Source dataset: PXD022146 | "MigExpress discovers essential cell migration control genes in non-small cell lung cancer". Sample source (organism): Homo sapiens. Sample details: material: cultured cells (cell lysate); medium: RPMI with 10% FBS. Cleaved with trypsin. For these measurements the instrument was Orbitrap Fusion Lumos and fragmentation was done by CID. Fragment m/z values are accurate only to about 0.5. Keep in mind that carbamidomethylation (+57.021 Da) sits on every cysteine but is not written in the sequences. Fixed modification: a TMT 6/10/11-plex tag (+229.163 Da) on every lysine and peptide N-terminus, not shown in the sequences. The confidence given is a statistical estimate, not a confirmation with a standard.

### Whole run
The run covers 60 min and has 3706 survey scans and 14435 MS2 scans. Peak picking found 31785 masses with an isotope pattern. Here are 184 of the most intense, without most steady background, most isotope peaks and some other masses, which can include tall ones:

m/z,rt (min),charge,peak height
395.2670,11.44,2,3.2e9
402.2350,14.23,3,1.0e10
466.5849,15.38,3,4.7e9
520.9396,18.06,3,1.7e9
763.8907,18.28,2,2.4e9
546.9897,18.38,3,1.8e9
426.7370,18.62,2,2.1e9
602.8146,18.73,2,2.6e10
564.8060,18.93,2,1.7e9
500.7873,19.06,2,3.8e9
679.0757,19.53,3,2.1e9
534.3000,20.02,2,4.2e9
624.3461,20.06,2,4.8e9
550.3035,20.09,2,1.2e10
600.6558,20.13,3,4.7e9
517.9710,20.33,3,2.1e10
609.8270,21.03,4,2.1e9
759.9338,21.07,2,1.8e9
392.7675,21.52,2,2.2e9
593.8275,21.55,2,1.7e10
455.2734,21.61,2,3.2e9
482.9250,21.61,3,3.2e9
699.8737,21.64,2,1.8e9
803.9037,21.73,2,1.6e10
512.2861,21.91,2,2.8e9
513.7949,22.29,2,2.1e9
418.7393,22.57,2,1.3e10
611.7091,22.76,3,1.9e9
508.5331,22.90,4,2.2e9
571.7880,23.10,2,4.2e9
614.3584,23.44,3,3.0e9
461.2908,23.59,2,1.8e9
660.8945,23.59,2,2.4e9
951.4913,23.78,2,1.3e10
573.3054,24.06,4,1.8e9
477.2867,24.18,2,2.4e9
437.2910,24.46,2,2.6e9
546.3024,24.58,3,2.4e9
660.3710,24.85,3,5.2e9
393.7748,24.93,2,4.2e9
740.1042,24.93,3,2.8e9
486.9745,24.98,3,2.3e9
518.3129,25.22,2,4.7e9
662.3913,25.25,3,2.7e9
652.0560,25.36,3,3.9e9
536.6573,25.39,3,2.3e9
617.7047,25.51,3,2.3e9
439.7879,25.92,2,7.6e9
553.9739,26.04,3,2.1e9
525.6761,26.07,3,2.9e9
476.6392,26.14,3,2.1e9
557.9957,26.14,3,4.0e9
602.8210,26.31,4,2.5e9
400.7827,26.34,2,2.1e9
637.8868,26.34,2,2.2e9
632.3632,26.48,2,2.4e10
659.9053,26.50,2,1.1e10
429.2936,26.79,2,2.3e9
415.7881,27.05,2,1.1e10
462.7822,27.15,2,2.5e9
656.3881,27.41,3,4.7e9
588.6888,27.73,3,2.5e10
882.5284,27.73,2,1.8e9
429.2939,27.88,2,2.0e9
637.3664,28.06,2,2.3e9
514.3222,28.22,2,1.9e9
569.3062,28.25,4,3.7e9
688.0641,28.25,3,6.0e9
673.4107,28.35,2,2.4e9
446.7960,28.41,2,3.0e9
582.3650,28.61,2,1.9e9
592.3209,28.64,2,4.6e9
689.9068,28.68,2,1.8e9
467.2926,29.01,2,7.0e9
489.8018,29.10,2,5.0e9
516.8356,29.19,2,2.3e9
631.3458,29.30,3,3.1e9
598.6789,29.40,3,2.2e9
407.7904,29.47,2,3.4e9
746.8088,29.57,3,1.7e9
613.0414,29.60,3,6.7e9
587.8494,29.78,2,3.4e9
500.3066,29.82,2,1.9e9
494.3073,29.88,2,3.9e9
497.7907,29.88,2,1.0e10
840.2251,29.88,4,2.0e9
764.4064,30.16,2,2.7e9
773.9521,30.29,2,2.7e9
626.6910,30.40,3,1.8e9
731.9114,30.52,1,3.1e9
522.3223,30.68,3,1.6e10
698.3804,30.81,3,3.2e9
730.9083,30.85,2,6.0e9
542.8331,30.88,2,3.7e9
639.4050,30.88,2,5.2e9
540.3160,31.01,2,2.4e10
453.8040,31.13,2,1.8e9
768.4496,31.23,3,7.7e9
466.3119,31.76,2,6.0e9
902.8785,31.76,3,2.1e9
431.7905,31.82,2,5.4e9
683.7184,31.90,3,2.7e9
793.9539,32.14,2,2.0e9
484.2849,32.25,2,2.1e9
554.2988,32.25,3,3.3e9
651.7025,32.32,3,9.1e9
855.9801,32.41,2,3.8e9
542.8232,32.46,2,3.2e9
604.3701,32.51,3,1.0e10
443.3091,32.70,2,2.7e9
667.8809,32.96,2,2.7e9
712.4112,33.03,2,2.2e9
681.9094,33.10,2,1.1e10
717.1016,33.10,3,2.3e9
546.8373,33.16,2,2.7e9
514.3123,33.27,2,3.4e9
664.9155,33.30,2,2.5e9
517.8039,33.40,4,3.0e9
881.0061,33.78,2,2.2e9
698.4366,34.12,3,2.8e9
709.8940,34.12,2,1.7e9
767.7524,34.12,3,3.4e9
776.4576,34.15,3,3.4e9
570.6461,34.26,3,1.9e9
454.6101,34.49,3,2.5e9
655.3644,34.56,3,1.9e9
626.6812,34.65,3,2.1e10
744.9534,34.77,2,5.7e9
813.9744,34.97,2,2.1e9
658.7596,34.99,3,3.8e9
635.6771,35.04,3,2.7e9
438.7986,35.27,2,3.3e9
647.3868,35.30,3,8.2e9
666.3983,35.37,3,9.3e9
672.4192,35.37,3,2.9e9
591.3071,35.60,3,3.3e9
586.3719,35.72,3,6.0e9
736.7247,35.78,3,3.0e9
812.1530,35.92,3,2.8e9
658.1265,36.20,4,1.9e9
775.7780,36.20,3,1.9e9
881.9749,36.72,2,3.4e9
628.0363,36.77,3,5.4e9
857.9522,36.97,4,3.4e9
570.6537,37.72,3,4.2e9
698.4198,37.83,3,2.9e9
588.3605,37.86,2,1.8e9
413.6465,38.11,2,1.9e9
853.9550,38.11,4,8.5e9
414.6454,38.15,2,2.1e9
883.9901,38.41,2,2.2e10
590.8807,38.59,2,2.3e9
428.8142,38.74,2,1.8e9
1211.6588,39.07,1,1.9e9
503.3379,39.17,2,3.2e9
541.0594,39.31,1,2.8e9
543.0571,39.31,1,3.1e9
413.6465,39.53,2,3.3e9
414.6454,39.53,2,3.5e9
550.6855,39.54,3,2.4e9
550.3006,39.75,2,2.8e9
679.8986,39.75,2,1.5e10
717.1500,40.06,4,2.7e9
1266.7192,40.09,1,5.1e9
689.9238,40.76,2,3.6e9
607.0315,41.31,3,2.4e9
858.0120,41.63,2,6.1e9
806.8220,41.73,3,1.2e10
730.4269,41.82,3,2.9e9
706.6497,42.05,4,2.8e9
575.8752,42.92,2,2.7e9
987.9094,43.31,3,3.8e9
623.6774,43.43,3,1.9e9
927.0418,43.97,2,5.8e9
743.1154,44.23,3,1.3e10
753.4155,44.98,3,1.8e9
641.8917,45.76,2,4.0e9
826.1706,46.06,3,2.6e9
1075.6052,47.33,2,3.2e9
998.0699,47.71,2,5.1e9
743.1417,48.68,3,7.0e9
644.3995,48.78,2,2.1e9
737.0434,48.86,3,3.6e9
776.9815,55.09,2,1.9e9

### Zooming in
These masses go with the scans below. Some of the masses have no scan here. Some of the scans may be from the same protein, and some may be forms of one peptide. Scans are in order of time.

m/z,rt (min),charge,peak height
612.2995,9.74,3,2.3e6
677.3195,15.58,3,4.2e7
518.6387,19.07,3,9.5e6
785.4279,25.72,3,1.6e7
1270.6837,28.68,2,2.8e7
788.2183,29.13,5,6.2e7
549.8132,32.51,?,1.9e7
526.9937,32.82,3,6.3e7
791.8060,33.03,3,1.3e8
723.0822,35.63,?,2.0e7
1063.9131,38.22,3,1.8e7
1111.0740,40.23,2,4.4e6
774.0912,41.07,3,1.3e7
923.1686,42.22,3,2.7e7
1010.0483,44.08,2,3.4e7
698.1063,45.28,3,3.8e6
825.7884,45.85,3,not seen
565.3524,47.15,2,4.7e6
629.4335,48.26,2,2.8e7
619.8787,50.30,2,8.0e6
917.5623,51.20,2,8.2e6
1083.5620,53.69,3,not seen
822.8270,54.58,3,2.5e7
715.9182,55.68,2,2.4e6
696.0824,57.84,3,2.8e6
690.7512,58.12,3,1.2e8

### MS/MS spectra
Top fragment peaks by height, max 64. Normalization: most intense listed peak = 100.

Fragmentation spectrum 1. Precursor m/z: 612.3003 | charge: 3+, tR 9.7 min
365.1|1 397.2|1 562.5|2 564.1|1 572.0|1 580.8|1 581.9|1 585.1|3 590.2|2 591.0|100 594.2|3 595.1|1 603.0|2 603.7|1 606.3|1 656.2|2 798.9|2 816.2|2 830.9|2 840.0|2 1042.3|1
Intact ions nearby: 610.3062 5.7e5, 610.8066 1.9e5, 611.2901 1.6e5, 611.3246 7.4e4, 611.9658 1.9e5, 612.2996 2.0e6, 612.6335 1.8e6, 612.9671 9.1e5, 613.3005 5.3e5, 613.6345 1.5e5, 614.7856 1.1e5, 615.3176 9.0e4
Marked peaks: 830.9 = b12++
Assignment: NSPQCPESM(+15.99)EVRR (confidence 0.90)
Source protein: Lipopolysaccharide-responsive and beige-like anchor protein (LRBA, P50851)

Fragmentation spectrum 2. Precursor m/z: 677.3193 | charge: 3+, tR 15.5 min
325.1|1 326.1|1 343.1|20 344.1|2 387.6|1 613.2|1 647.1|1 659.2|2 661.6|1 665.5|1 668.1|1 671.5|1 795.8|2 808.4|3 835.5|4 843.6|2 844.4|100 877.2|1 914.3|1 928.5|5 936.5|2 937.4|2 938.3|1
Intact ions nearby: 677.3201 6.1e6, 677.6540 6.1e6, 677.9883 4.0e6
Marked peaks: 343.1 = y3+, 928.5 = b15++
Assignment: NGSFGGQYSECRDPAR (confidence 0.90)
Source protein: A-kinase anchor protein 8 (AKAP8, O43823)

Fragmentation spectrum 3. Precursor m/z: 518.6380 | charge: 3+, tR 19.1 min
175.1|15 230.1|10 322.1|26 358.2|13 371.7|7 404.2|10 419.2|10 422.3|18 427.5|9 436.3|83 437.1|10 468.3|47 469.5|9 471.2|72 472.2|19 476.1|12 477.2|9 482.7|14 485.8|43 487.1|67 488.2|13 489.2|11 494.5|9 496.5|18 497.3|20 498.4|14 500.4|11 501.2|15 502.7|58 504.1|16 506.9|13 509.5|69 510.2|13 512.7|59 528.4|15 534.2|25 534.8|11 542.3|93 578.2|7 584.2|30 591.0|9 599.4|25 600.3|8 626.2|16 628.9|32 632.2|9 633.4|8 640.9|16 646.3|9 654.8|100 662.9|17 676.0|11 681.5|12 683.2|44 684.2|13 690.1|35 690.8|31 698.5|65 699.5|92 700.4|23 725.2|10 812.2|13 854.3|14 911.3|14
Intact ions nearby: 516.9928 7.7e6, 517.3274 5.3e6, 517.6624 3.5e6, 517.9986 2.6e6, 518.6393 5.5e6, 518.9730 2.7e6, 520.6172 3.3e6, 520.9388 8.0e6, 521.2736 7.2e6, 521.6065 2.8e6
Marked peaks: 175.1 = y1+, 322.1 = b3++, 358.2 = b1+, 371.7 = b4++, 436.3 = b5++, 471.2 = y4+, 472.2 = y4+ M+1, 485.8 = b6++, 487.1 = b2+, 488.2 = b2+ M+1, 512.7 = p-H2O+++, 534.2 = y9++, 542.3 = b7++, 584.2 = y5+, 591.0 = b8++, 626.2 = b3-NH3+, 654.8 = b9++, 683.2 = y6+, 684.2 = y6+ M+1, 690.1 = b10++, 812.2 = y7+, 911.3 = y8+
Assignment: QERVEVLPQAR (confidence 0.99)
Source protein: Cdc42 effector protein 1 (CDC42EP1, Q00587)

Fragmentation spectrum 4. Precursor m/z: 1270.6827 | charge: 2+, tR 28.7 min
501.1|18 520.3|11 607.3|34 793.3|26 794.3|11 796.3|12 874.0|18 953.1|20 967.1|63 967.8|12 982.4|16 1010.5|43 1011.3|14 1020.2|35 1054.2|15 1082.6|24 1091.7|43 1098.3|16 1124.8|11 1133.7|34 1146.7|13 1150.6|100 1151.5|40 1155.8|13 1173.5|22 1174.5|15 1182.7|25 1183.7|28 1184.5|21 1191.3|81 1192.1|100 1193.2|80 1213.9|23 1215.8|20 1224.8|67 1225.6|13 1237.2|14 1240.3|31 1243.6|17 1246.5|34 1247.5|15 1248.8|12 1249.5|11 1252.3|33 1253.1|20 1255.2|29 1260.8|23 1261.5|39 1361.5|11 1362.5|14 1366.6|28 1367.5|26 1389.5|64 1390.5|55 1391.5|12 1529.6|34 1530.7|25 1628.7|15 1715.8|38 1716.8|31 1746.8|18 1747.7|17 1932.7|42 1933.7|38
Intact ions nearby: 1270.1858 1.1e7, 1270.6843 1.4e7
Marked peaks: no assignments
Assignment: unassigned

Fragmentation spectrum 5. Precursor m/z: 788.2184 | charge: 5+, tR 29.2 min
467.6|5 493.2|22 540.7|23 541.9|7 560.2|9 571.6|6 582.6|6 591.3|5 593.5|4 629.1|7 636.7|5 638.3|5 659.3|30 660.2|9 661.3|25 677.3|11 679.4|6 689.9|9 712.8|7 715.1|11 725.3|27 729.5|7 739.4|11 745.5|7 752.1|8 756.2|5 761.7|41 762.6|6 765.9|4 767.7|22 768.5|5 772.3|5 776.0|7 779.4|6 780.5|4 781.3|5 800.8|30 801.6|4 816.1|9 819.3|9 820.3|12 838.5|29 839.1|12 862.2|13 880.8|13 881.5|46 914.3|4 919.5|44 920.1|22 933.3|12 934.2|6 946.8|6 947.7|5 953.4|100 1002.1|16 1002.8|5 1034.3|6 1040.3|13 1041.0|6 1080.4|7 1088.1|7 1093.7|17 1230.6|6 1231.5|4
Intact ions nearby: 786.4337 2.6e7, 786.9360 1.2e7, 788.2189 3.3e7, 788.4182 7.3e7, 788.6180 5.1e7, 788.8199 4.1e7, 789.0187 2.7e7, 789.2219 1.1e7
Marked peaks: 560.2 = b3+, 659.3 = b4+, 660.2 = b4+ M+1, 725.3 = y14+++, 729.5 = y4-NH3+, 739.4 = y9++, 800.8 = y16+++, 819.3 = b5+, 862.2 = y18+++, 881.5 = y19+++, 919.5 = y20+++, 933.3 = b6+, 934.2 = b6+ M+1, 953.4 = y21+++, 1002.1 = b22+++ or y22+++, 1040.3 = y23+++, 1093.7 = y24+++, 1230.6 = b19++
Assignment: TQTVCNFTDGALVQHQEWDGKESTITRK (confidence 0.99)
Source protein: Fatty acid-binding protein 5 (FABP5, Q01469) (or a close relative)

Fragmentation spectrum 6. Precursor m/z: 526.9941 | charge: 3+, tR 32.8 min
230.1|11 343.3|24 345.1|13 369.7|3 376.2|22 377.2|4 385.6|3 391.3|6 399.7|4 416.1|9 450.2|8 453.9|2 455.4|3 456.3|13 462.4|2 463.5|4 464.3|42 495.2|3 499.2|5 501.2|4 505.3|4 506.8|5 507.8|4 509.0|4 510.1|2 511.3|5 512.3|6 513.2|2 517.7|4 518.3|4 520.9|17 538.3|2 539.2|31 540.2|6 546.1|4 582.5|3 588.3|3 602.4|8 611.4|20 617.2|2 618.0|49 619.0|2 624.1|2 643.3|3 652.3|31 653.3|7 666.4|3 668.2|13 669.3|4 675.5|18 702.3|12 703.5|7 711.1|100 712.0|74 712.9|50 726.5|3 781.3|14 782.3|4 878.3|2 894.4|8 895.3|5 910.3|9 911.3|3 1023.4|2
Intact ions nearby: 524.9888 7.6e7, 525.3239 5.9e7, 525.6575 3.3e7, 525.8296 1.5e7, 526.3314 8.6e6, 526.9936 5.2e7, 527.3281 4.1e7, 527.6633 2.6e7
Marked peaks: 343.3 = b4++, 345.1 = b1+, 376.2 = y1+, 377.2 = y1+ M+1, 399.7 = b5++, 416.1 = b2+, 464.3 = b6++, 501.2 = a3+, 539.2 = y2+, 540.2 = y2+ M+1, 582.5 = y7++, 602.4 = b8++, 618.0 = y8++, 652.3 = y3+, 653.3 = y3+ M+1, 668.2 = b4-NH3+, 669.3 = b4-NH3+ M+1, 781.3 = y4+, 782.3 = y4+ M+1, 894.4 = y5+, 895.3 = y5+ M+1
Assignment: DALRLELYK (confidence 0.99)
Source protein: Golgin subfamily A member 2 (GOLGA2, Q08379)

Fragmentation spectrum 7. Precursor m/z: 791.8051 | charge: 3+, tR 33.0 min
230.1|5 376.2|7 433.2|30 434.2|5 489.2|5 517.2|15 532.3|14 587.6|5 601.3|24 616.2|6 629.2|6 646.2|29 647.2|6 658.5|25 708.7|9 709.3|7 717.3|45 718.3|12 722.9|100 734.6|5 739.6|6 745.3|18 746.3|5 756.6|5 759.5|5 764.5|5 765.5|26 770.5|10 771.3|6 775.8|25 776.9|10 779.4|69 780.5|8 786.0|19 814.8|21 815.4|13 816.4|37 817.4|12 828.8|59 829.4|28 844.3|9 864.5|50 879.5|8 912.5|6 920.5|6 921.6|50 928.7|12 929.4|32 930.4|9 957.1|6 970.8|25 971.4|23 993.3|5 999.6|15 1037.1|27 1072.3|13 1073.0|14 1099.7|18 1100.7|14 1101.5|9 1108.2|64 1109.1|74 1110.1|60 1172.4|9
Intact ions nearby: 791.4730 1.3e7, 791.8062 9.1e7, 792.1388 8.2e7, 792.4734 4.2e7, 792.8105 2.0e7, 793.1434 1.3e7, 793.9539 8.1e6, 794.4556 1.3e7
Marked peaks: 376.2 = y1+, 433.2 = y2+, 434.2 = y2+ M+1, 489.2 = a3+, 517.2 = b3+, 532.3 = y3+, 601.3 = b7++, 616.2 = b4+, 629.2 = y4-NH3+, 646.2 = y4+, 647.2 = y4+ M+1, 658.5 = b8++, 717.3 = y5+, 718.3 = y5+ M+1, 722.9 = b9++, 745.3 = b5+, 746.3 = b5+ M+1, 765.5 = y10++, 770.5 = b10-H2O++, 779.4 = b10++, 786.0 = p-H2O+++, 814.8 = y11++, 816.4 = y6+, 817.4 = y6+ M+1, 828.8 = b11++, 844.3 = b6+, 864.5 = b12++, 879.5 = y12++, 921.6 = b13++, 929.4 = y7+ or y13++, 971.4 = b14++, 999.6 = b15++, 1037.1 = y15++
Assignment: ASEVEVKNEIVANVGK (confidence 0.99)
Source protein: Leucine-rich repeat flightless-interacting protein 1 (LRRFIP1, Q32MZ4)

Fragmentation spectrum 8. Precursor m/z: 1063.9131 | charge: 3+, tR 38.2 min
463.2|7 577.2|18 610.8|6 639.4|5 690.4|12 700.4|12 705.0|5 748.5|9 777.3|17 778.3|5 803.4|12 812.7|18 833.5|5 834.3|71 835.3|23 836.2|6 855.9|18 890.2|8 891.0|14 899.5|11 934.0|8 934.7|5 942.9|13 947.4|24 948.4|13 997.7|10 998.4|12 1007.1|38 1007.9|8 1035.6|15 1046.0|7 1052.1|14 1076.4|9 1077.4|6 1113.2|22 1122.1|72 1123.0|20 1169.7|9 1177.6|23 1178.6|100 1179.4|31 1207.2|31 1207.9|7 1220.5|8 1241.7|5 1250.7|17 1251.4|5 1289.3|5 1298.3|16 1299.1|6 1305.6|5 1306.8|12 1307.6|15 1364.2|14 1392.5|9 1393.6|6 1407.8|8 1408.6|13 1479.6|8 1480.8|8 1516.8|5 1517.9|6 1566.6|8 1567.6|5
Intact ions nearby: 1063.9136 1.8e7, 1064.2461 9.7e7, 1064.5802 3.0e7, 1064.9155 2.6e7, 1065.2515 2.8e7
Marked peaks: 463.2 = y2+, 577.2 = y3+, 610.8 = b6++, 639.4 = b7++, 690.4 = y4+, 700.4 = b2+, 705.0 = b8++, 748.5 = b9++, 777.3 = y5+, 778.3 = y5+ M+1, 834.3 = y6+, 835.3 = y6+ M+1, 855.9 = b11++, 899.5 = b12++, 934.0 = b13-H2O++, 942.9 = b13++, 947.4 = y7+, 948.4 = y7+ M+1, 998.4 = b14-NH3++ or b14-H2O++, 1007.1 = b14++, 1076.4 = y8+, 1077.4 = y8+ M+1, 1122.1 = b16++, 1177.6 = y9+, 1178.6 = b17++, 1207.2 = b18++, 1220.5 = b6+, 1241.7 = b19-H2O++, 1250.7 = b19++, 1305.6 = y10+, 1307.6 = b20++, 1364.2 = b21++, 1392.5 = y11+, 1393.6 = y11+ M+1, 1407.8 = b22++, 1408.6 = b8+, 1479.6 = y12+, 1480.8 = y12+ M+1, 1566.6 = y13+, 1567.6 = y13+ M+1
Assignment: LKPFFEGMSQSSSQTEIGSLNSK (confidence 0.99)
Source protein: Phosphofurin acidic cluster sorting protein 1 (PACS1, Q6VY07)

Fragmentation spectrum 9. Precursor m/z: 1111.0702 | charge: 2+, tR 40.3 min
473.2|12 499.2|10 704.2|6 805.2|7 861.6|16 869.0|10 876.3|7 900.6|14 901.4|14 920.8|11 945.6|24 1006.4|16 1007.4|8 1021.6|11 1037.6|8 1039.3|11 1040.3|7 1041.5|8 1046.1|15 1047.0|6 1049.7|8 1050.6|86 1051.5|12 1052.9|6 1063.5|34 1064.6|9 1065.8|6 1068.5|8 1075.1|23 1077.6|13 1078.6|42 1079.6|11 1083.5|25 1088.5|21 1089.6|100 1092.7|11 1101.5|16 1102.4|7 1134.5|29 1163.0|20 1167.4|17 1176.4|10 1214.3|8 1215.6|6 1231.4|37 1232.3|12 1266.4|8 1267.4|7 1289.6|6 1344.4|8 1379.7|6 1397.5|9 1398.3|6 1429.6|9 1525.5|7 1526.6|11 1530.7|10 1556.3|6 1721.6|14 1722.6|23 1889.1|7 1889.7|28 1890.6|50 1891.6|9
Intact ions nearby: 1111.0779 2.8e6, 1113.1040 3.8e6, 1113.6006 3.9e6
Marked peaks: 499.2 = b3+, 704.2 = y5+, 805.2 = y6+, 861.6 = y14++, 876.3 = y7+, 945.6 = y16++, 1021.6 = y8-H2O+, 1039.3 = y8+, 1040.3 = y8+ M+1, 1050.6 = b8-H2O+, 1051.5 = b8-H2O+ M+1, 1068.5 = b8+, 1101.5 = p-H2O++, 1134.5 = y9-H2O+, 1266.4 = y10+, 1267.4 = y10+ M+1, 1379.7 = y11-H2O+, 1397.5 = y11+, 1398.3 = y11+ M+1, 1525.5 = y12+
Assignment: TPAPVQMNLYATWEVDR isolated at M+1 (confidence 0.98)
Source protein: Phosphofurin acidic cluster sorting protein 1 (PACS1, Q6VY07)

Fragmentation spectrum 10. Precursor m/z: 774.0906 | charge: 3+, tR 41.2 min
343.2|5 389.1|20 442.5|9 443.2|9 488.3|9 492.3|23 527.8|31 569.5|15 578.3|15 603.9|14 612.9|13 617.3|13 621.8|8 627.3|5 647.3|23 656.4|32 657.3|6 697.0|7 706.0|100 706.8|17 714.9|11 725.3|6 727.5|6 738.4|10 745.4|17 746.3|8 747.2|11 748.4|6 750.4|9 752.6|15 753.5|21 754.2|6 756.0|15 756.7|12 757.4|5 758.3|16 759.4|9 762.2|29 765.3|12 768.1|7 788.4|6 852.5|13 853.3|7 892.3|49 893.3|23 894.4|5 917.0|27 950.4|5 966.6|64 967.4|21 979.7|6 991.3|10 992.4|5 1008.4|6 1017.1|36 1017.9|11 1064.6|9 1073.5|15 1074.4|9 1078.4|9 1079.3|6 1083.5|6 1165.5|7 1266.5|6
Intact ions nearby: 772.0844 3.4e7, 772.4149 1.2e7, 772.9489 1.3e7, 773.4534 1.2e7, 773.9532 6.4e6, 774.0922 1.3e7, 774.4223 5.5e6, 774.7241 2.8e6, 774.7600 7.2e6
Marked peaks: 343.2 = b1+, 389.1 = y3+, 488.3 = y4+, 492.3 = b6++, 527.8 = b7++, 578.3 = b8++, 612.9 = b9-H2O++, 617.3 = y5+, 621.8 = b9++, 627.3 = b3+, 656.4 = b10-H2O++, 706.0 = b11-H2O++, 714.9 = b11++, 738.4 = b4-H2O+, 745.4 = y6+, 746.3 = y6+ M+1, 768.1 = p-H2O+++, 788.4 = b12++, 852.5 = b13++, 892.3 = y7+, 893.3 = y7+ M+1, 917.0 = b14++, 966.6 = b15++, 991.3 = y8+, 992.4 = y8+ M+1, 1017.1 = b16++, 1064.6 = b17-H2O++, 1073.5 = b17++, 1078.4 = y9+, 1079.3 = y9+ M+1, 1165.5 = y10+, 1266.5 = y11+
Assignment: LHFEQVATSSVFQEVTLR (confidence 0.99)
Source protein: Alpha/beta-tubulin-N-acetyltransferase 9 (NAT9, Q9BTE0)

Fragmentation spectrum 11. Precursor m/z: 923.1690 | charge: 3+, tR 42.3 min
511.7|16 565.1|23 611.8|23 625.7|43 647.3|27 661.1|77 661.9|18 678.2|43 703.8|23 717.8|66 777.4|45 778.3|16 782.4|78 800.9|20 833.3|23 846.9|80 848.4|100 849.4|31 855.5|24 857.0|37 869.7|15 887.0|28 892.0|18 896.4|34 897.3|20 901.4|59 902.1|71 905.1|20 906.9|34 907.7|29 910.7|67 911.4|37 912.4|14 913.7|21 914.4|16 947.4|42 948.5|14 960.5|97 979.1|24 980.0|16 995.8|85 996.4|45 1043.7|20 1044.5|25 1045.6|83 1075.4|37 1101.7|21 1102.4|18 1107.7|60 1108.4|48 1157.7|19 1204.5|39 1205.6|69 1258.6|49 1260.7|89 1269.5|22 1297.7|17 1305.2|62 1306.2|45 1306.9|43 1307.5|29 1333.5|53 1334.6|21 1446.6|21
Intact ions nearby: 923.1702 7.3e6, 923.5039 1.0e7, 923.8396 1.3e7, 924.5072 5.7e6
Marked peaks: no assignments
Assignment: not identified

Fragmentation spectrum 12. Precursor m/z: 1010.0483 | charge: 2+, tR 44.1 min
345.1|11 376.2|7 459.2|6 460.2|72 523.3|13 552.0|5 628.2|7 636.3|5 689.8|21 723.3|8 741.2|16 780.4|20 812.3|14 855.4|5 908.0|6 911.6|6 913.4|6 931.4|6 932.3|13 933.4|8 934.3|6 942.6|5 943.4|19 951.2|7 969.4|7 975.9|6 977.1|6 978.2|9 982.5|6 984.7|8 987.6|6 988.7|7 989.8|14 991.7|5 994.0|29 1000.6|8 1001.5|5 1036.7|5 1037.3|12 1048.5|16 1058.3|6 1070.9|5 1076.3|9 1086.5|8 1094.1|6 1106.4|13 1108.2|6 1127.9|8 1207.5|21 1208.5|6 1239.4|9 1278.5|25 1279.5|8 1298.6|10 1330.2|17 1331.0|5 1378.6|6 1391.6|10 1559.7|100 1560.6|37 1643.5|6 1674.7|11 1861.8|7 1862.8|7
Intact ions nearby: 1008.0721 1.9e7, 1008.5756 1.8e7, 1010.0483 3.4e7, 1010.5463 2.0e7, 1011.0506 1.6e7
Marked peaks: 345.1 = b1+, 376.2 = y1+, 460.2 = b2+, 523.3 = y2+, 628.2 = b4+, 636.3 = y3+, 741.2 = b5+, 780.4 = y5+, 812.3 = b6+, 913.4 = b7+, 943.4 = y6+, 1048.5 = a8+, 1058.3 = b8-H2O+, 1076.3 = b8+, 1106.4 = y7+, 1207.5 = y8+, 1208.5 = y8+ M+1, 1239.4 = b9+, 1278.5 = y9+, 1279.5 = y9+ M+1, 1391.6 = y10+, 1559.7 = y12+, 1560.6 = y12+ M+1, 1643.5 = b13+, 1674.7 = y13+
Assignment: DDPALATYYGSLFK (confidence 0.99)
Source protein: Ribosomal oxygenase 2 (RIOX2, Q8IUF8)

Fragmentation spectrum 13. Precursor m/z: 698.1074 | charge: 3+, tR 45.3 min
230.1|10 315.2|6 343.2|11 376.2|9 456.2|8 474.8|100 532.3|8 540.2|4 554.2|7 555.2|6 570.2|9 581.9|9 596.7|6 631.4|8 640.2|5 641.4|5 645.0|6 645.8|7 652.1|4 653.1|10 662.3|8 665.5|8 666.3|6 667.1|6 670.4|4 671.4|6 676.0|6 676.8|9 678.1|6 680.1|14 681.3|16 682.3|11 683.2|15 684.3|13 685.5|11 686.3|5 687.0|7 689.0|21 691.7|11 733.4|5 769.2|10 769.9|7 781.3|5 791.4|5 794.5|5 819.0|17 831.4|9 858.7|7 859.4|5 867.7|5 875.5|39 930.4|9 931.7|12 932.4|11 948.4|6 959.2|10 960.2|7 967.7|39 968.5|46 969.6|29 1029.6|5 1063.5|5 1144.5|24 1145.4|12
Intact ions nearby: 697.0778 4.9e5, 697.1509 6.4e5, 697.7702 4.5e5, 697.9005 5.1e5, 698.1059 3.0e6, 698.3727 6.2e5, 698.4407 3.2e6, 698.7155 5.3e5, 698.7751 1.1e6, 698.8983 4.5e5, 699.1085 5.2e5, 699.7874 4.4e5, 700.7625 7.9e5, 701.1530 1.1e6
Marked peaks: 315.2 = a1+, 343.2 = b1+, 376.2 = y1+, 456.2 = b2+, 474.8 = y4++, 532.3 = y5++, 581.9 = y6++, 631.4 = y7++, 671.4 = b10-H2O++, 680.1 = b10++, 733.4 = y2+, 769.2 = y9++, 819.0 = y10++, 831.4 = b5+, 875.5 = y11++, 930.4 = b6+, 948.4 = y4+, 1029.6 = b7+, 1063.5 = y5+, 1144.5 = b8+, 1145.4 = b8+ M+1
Assignment: ILVEFVVDSQKK (confidence 0.99)
Source protein: Outer kinetochore KNL1 complex subunit ZWINT (ZWINT, O95229)

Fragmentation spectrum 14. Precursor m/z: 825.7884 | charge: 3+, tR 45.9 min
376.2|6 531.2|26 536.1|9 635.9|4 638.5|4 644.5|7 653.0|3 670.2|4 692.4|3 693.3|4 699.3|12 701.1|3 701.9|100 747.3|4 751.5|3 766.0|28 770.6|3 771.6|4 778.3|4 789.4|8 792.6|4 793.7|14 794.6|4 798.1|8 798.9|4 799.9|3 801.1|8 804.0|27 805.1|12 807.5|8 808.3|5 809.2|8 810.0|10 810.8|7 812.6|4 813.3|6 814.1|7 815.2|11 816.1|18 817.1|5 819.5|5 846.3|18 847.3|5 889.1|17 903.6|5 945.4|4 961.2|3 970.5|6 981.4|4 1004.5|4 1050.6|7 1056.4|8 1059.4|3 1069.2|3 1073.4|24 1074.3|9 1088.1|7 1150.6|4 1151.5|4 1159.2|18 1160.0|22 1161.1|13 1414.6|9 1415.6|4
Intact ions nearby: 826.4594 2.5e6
Marked peaks: 376.2 = y1+, 531.2 = b7++, 536.1 = y2+, 644.5 = b9++, 699.3 = y3+, 701.9 = b10++, 766.0 = b11++, 815.2 = b12++ or b5-H2O+, 846.3 = y4+, 847.3 = y4+ M+1, 889.1 = b13++, 945.4 = y5+, 970.5 = b14++, 1050.6 = b15++, 1056.4 = y6-NH3+, 1073.4 = y6+, 1074.3 = y6+ M+1, 1088.1 = y15++, 1414.6 = y9+, 1415.6 = y9+ M+1
Assignment: AYVNRLDLLDQVFYCK (confidence 0.99)
Source protein: FYVE, RhoGEF and PH domain-containing protein 4 (FGD4, Q96M96)

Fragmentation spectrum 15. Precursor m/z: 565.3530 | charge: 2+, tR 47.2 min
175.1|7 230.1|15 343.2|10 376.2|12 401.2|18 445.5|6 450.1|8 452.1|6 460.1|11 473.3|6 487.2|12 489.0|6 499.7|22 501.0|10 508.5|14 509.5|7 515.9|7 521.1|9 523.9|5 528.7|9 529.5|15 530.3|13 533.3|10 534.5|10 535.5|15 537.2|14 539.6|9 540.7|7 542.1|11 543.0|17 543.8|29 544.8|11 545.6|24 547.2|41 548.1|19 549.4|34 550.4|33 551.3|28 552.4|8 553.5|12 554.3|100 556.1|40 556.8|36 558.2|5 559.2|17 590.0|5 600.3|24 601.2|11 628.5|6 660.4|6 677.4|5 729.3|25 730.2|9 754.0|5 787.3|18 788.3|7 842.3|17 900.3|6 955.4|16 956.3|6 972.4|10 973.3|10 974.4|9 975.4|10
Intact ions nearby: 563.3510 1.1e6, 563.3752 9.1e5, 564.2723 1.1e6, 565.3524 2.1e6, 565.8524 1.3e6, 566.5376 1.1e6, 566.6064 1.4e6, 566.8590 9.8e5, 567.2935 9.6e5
Marked peaks: 175.1 = y1+, 343.2 = b1+, 401.2 = y3+, 530.3 = y4+, 556.1 = p-H2O++, 600.3 = b3+, 601.2 = y5+, 729.3 = b4+, 730.2 = b4+ M+1, 787.3 = y6+, 788.3 = y6+ M+1, 842.3 = b5+, 955.4 = b6+, 956.3 = b6+ M+1
Assignment: LWAELLR (confidence 0.95)
Source protein: Fanconi anemia core complex-associated protein 20 (FAAP20, Q6NZ36)

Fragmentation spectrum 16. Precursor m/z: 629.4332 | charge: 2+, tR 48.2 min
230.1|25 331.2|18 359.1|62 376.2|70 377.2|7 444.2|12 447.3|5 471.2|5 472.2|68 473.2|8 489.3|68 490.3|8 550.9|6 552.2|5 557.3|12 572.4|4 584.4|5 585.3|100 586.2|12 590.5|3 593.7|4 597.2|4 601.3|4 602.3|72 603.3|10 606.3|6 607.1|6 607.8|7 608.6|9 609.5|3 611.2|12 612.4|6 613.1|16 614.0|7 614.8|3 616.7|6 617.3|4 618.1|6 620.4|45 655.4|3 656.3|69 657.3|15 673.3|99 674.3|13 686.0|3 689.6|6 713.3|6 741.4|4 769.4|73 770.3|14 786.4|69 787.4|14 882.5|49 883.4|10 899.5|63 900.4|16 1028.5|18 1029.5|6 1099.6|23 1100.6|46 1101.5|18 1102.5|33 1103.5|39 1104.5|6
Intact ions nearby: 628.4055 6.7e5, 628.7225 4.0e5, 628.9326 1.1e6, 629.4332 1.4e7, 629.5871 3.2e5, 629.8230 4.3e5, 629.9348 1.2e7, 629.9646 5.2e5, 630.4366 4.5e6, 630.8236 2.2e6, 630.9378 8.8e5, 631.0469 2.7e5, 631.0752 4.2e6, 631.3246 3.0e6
Marked peaks: 331.2 = a1+, 359.1 = b1+, 376.2 = y1+, 377.2 = y1+ M+1, 444.2 = a2+, 471.2 = y2-H2O+, 472.2 = b2+, 473.2 = b2+ M+1, 489.3 = y2+, 490.3 = y2+ M+1, 557.3 = a3+, 585.3 = b3+, 586.2 = b3+ M+1, 602.3 = y3+, 603.3 = y3+ M+1, 620.4 = p-H2O++, 655.4 = y4-H2O+, 656.3 = b4+, 657.3 = b4+ M+1, 673.3 = y4+, 674.3 = y4+ M+1, 741.4 = a5+, 769.4 = b5+, 770.3 = b5+ M+1, 786.4 = y5+, 787.4 = y5+ M+1, 882.5 = b6+, 883.4 = b6+ M+1, 899.5 = y6+, 900.4 = y6+ M+1
Assignment: EILALLK (confidence 0.60); else ELLALLK (confidence 0.15); else EILAILK (confidence 0.15); else ELIALLK (confidence 0.15)
Source protein: Olfactory receptor 13D1 (OR13D1, Q8NGV5) (or a close relative)

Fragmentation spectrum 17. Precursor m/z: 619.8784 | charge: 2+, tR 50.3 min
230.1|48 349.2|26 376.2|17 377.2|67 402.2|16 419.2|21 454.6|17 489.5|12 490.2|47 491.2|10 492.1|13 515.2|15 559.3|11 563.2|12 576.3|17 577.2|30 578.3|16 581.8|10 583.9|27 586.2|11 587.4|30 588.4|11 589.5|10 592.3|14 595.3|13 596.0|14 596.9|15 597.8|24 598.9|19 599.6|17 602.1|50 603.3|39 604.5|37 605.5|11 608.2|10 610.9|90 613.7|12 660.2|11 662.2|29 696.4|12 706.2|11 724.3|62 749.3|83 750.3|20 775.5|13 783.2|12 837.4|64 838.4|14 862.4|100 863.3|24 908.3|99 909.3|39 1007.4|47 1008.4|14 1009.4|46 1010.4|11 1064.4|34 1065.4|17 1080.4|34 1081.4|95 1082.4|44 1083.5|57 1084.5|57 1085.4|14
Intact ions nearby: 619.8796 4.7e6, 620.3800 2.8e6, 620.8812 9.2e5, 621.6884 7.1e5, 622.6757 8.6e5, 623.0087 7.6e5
Marked peaks: 349.2 = a1+, 377.2 = b1+, 402.2 = y4+, 490.2 = b2+, 491.2 = b2+ M+1, 515.2 = y5+, 559.3 = b3-H2O+, 577.2 = b3+, 610.9 = p-H2O++, 662.2 = y6+, 706.2 = b4-H2O+, 724.3 = b4+, 749.3 = y7+, 750.3 = y7+ M+1, 837.4 = b5+, 838.4 = b5+ M+1, 862.4 = y8+, 863.3 = y8+ M+1, 908.3 = b6+, 909.3 = b6+ M+1, 1007.4 = b7+, 1008.4 = b7+ M+1, 1064.4 = b8+, 1065.4 = b8+ M+1
Assignment: FLSFLAVGR (confidence 0.99)
Source protein: Amyloid beta precursor protein binding family B member 1 (APBB1, O00213)

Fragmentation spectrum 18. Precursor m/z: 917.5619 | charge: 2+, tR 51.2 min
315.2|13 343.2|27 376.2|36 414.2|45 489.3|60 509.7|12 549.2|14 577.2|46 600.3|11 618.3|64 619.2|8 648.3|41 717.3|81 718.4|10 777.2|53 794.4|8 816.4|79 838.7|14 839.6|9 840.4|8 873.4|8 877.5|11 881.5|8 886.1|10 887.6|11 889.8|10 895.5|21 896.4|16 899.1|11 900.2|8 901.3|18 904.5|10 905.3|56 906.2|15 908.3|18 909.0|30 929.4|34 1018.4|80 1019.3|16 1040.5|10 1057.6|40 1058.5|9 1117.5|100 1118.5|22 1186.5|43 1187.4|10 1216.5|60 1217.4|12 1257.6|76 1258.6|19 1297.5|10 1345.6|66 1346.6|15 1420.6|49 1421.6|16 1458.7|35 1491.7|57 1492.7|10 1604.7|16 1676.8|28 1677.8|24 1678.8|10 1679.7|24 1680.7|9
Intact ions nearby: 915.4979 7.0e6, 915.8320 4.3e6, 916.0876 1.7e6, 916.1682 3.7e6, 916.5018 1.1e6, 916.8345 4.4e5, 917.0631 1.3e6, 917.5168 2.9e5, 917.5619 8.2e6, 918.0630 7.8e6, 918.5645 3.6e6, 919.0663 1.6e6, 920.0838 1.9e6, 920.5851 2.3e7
Marked peaks: 315.2 = a1+, 343.2 = b1+, 376.2 = y1+, 414.2 = b2+, 489.3 = y2+, 549.2 = a3+, 577.2 = b3+, 600.3 = y3-H2O+, 618.3 = y3+, 619.2 = y3+ M+1, 648.3 = b4+, 717.3 = y4+, 718.4 = y4+ M+1, 777.2 = b5+, 816.4 = y5+, 905.3 = b6+, 906.2 = b6+ M+1, 908.3 = p-H2O++, 929.4 = y6+, 1018.4 = b7+, 1019.3 = b7+ M+1, 1040.5 = y7-NH3+, 1057.6 = y7+, 1058.5 = y7+ M+1, 1117.5 = b8+, 1118.5 = b8+ M+1, 1186.5 = y8+, 1187.4 = y8+ M+1, 1216.5 = b9+, 1217.4 = b9+ M+1, 1257.6 = y9+, 1258.6 = y9+ M+1, 1345.6 = b10+, 1346.6 = b10+ M+1, 1420.6 = y10+, 1421.6 = y10+ M+1, 1458.7 = b11+, 1491.7 = y11+, 1492.7 = y11+ M+1
Assignment: LAYAEQLVVELK (confidence 0.99)
Source protein: Golgin subfamily B member 1 (GOLGB1, Q14789)

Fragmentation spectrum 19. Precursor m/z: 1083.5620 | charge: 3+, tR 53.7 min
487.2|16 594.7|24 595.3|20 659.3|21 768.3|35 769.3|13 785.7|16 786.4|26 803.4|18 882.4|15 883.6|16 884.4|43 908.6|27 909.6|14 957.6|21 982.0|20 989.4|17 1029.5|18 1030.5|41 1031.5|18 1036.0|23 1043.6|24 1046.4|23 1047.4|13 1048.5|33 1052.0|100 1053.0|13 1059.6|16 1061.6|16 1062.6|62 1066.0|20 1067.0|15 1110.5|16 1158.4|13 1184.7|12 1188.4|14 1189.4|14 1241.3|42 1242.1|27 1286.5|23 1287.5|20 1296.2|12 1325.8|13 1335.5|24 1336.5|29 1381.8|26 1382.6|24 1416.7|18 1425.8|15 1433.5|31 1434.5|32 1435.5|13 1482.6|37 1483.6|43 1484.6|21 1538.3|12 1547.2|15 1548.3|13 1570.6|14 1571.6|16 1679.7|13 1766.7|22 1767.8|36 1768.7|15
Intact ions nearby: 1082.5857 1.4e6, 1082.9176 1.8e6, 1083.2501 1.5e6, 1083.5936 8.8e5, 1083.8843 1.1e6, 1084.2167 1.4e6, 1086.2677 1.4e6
Marked peaks: 487.2 = y4+, 659.3 = b4+, 768.3 = y7+, 769.3 = y7+ M+1, 785.7 = y13++, 803.4 = b6+, 882.4 = y8+, 884.4 = y15++, 908.6 = b14++, 957.6 = y16++, 982.0 = b15++, 989.4 = b7+, 1029.5 = y9+, 1046.4 = b16++, 1110.5 = b17++, 1158.4 = y10+, 1188.4 = b9+, 1241.3 = b19++, 1286.5 = y11+, 1287.5 = y11+ M+1, 1335.5 = b10+, 1381.8 = b22++, 1433.5 = y12+, 1434.5 = y12+ M+1, 1482.6 = b11+, 1570.6 = y13+, 1571.6 = y13+ M+1, 1766.7 = y15+
Assignment: MNAISGWQAFFPVHFQEFNPALSPQR (confidence 0.90)
Source protein: Chondroitin sulfate glucuronyltransferase (CHPF2, Q9P2E5)

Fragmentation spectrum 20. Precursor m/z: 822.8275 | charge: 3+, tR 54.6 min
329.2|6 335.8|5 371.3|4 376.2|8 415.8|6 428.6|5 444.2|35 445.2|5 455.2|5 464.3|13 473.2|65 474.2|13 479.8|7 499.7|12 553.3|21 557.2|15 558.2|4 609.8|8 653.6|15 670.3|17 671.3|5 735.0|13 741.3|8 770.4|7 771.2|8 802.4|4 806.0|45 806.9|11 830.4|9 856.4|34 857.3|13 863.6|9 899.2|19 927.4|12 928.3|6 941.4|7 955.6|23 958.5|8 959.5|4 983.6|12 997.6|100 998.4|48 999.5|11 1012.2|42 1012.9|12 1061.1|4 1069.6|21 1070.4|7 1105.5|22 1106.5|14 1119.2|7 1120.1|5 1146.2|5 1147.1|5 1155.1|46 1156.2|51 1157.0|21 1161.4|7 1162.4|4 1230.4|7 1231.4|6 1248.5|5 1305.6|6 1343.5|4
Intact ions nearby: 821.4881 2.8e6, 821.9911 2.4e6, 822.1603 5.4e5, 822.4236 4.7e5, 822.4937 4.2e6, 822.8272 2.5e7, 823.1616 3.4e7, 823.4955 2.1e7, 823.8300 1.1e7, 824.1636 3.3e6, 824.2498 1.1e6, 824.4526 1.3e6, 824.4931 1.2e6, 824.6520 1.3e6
Marked peaks: 329.2 = b1+, 376.2 = y1+, 415.8 = y3++, 444.2 = b2+, 445.2 = b2+ M+1, 455.2 = y2-H2O+, 464.3 = b7++, 473.2 = y2+, 474.2 = y2+ M+1, 479.8 = y4++, 499.7 = b8++, 553.3 = y5++, 557.2 = b3+, 558.2 = b3+ M+1, 609.8 = y6++, 653.6 = y7++, 670.3 = b4+, 671.3 = b4+ M+1, 735.0 = y8++, 741.3 = b5+, 770.4 = y9++, 806.0 = y10++, 830.4 = y3+, 856.4 = b6+, 857.3 = b6+ M+1, 863.6 = y11++, 899.2 = y12++, 927.4 = b7+, 928.3 = b7+ M+1, 955.6 = y13++, 958.5 = y4+, 959.5 = y4+ M+1, 997.6 = b14++, 1012.2 = y14++, 1069.6 = y15++, 1105.5 = y5+, 1106.5 = y5+ M+1, 1161.4 = b9+, 1162.4 = b9+ M+1, 1248.5 = b10+, 1305.6 = y7+, 1343.5 = b11-H2O+
Assignment: VDIIADAAYSIFQKPK (confidence 0.99)
Source protein: Hydroxysteroid dehydrogenase-like protein 2 (HSDL2, Q6YN16)

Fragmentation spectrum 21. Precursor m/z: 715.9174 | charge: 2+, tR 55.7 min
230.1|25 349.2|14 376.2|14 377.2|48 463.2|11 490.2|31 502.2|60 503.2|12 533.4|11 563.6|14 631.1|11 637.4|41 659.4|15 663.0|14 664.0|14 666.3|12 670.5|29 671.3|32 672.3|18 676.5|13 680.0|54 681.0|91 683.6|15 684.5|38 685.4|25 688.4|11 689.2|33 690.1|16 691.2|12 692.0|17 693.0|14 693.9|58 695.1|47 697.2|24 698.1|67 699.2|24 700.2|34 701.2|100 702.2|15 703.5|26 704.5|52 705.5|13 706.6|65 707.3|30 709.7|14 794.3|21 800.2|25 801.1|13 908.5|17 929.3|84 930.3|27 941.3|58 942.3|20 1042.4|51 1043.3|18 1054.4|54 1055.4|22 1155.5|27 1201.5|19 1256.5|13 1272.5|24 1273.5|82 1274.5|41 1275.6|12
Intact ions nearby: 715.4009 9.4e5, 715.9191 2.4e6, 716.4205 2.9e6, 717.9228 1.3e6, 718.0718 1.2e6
Marked peaks: 349.2 = a1+, 377.2 = b1+, 490.2 = b2+, 502.2 = y4+, 503.2 = y4+ M+1, 631.1 = y5+, 637.4 = b3+, 706.6 = p-H2O++, 794.3 = y6+, 800.2 = b4+, 801.1 = b4+ M+1, 929.3 = b5+, 930.3 = b5+ M+1, 941.3 = y7+, 942.3 = y7+ M+1, 1042.4 = b6+, 1043.3 = b6+ M+1, 1054.4 = y8+, 1055.4 = y8+ M+1, 1155.5 = b7+, 1256.5 = b8+
Assignment: FIFYELLTR (confidence 0.99)
Source protein: Dual specificity calcium/calmodulin-dependent 3',5'-cyclic nucleotide phosphodiesterase 1C (PDE1C, Q14123)

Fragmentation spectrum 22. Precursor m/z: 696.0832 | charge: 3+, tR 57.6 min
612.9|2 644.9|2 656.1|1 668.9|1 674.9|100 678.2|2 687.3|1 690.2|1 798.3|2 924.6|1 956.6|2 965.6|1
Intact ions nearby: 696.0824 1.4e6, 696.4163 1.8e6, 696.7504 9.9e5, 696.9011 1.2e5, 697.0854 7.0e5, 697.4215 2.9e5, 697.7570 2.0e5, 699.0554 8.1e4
Marked peaks: 644.9 = y11++, 956.6 = b15++
Assignment: IQVIDISM(+15.99)ILAEAIRR (confidence 0.60); else none of these (confidence 0.40)
Source protein: Ribose-phosphate pyrophosphokinase 1 (PRPS1, P60891) (or a close relative), if the peptide is right

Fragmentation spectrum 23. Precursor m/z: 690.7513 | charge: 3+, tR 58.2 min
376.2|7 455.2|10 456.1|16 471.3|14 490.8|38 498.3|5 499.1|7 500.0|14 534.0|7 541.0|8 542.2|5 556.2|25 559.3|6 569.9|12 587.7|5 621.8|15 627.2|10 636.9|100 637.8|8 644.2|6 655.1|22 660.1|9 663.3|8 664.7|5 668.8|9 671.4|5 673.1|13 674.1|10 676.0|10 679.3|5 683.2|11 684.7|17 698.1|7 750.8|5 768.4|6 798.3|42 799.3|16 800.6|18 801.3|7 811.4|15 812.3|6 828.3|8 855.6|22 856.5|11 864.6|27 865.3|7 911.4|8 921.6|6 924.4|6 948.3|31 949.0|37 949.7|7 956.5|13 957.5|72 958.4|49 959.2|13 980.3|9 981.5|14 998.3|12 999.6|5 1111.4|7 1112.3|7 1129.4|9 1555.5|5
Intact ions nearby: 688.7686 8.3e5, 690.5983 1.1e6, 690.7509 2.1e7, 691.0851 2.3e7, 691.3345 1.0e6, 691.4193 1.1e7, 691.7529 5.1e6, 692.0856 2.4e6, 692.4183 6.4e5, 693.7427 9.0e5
Marked peaks: 456.1 = b6++, 471.3 = y8++ or b2+, 498.3 = y4-NH3+, 534.0 = y14+++, 556.2 = b8-H2O++, 621.8 = b9++, 627.2 = y5-NH3+, 636.9 = y11++, 644.2 = y5+, 683.2 = b4+, 684.7 = p-H2O+++, 750.8 = y13++, 798.3 = b5+, 799.3 = b5+ M+1, 800.6 = y14++, 811.4 = y7-NH3+, 812.3 = y7-NH3+ M+1, 828.3 = y7+, 864.6 = y15++, 911.4 = b6+, 924.4 = y8-NH3+, 949.0 = b15++, 981.5 = b7-NH3+, 998.3 = b7+, 1111.4 = b8-H2O+, 1129.4 = b8+, 1555.5 = b12+
Assignment: IQVIDISMILAEAIRR (confidence 0.99)
Source protein: Ribose-phosphate pyrophosphokinase 1 (PRPS1, P60891) (or a close relative)

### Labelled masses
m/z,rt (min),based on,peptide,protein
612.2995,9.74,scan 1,NSPQCPESM(+15.99)EVRR,LRBA
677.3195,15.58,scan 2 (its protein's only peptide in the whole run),NGSFGGQYSECRDPAR,AKAP8 (rests on one peptide)
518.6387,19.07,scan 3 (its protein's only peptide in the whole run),QERVEVLPQAR,CDC42EP1 (rests on one peptide)
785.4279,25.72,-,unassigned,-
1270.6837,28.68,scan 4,unassigned,-
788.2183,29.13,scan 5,TQTVCNFTDGALVQHQEWDGKESTITRK,FABP5 (or a close relative)
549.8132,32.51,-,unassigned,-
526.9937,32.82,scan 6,DALRLELYK,GOLGA2
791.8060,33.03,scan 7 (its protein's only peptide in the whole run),ASEVEVKNEIVANVGK,LRRFIP1 (rests on one peptide)
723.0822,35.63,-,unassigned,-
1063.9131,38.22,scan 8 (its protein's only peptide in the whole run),LKPFFEGMSQSSSQTEIGSLNSK,PACS1 (rests on one peptide)
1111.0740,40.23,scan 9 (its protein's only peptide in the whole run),TPAPVQMNLYATWEVDR isolated at M+1,PACS1 (rests on one peptide)
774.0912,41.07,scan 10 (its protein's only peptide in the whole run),LHFEQVATSSVFQEVTLR,NAT9 (rests on one peptide)
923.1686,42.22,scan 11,unassigned,-
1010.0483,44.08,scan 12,DDPALATYYGSLFK,RIOX2
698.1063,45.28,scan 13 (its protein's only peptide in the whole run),ILVEFVVDSQKK,ZWINT (rests on one peptide)
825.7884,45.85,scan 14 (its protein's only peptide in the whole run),AYVNRLDLLDQVFYCK,FGD4 (rests on one peptide)
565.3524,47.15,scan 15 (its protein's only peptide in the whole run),LWAELLR,FAAP20 (rests on one peptide)
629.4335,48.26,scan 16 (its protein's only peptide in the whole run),EILALLK (I or L uncertain),OR13D1 (or a close relative) (rests on one peptide)
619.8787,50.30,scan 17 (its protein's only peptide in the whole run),FLSFLAVGR,APBB1 (rests on one peptide)
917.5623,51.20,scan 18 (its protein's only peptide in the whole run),LAYAEQLVVELK,GOLGB1 (rests on one peptide)
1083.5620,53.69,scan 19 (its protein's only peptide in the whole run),MNAISGWQAFFPVHFQEFNPALSPQR,CHPF2 (rests on one peptide)
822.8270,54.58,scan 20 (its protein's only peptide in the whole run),VDIIADAAYSIFQKPK,HSDL2 (rests on one peptide)
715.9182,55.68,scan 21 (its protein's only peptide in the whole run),FIFYELLTR,PDE1C (rests on one peptide)
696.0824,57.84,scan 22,IQVIDISM(+15.99)ILAEAIRR (uncertain),"PRPS1 (or a close relative), if the peptide is right"
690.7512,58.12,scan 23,IQVIDISMILAEAIRR,PRPS1 (or a close relative)

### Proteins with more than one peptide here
- Scans 8 and 9: 2 peptides of Phosphofurin acidic cluster sorting protein 1 (PACS1, Q6VY07). These scans cover residues 95-111 and 399-421 of its 963 residues.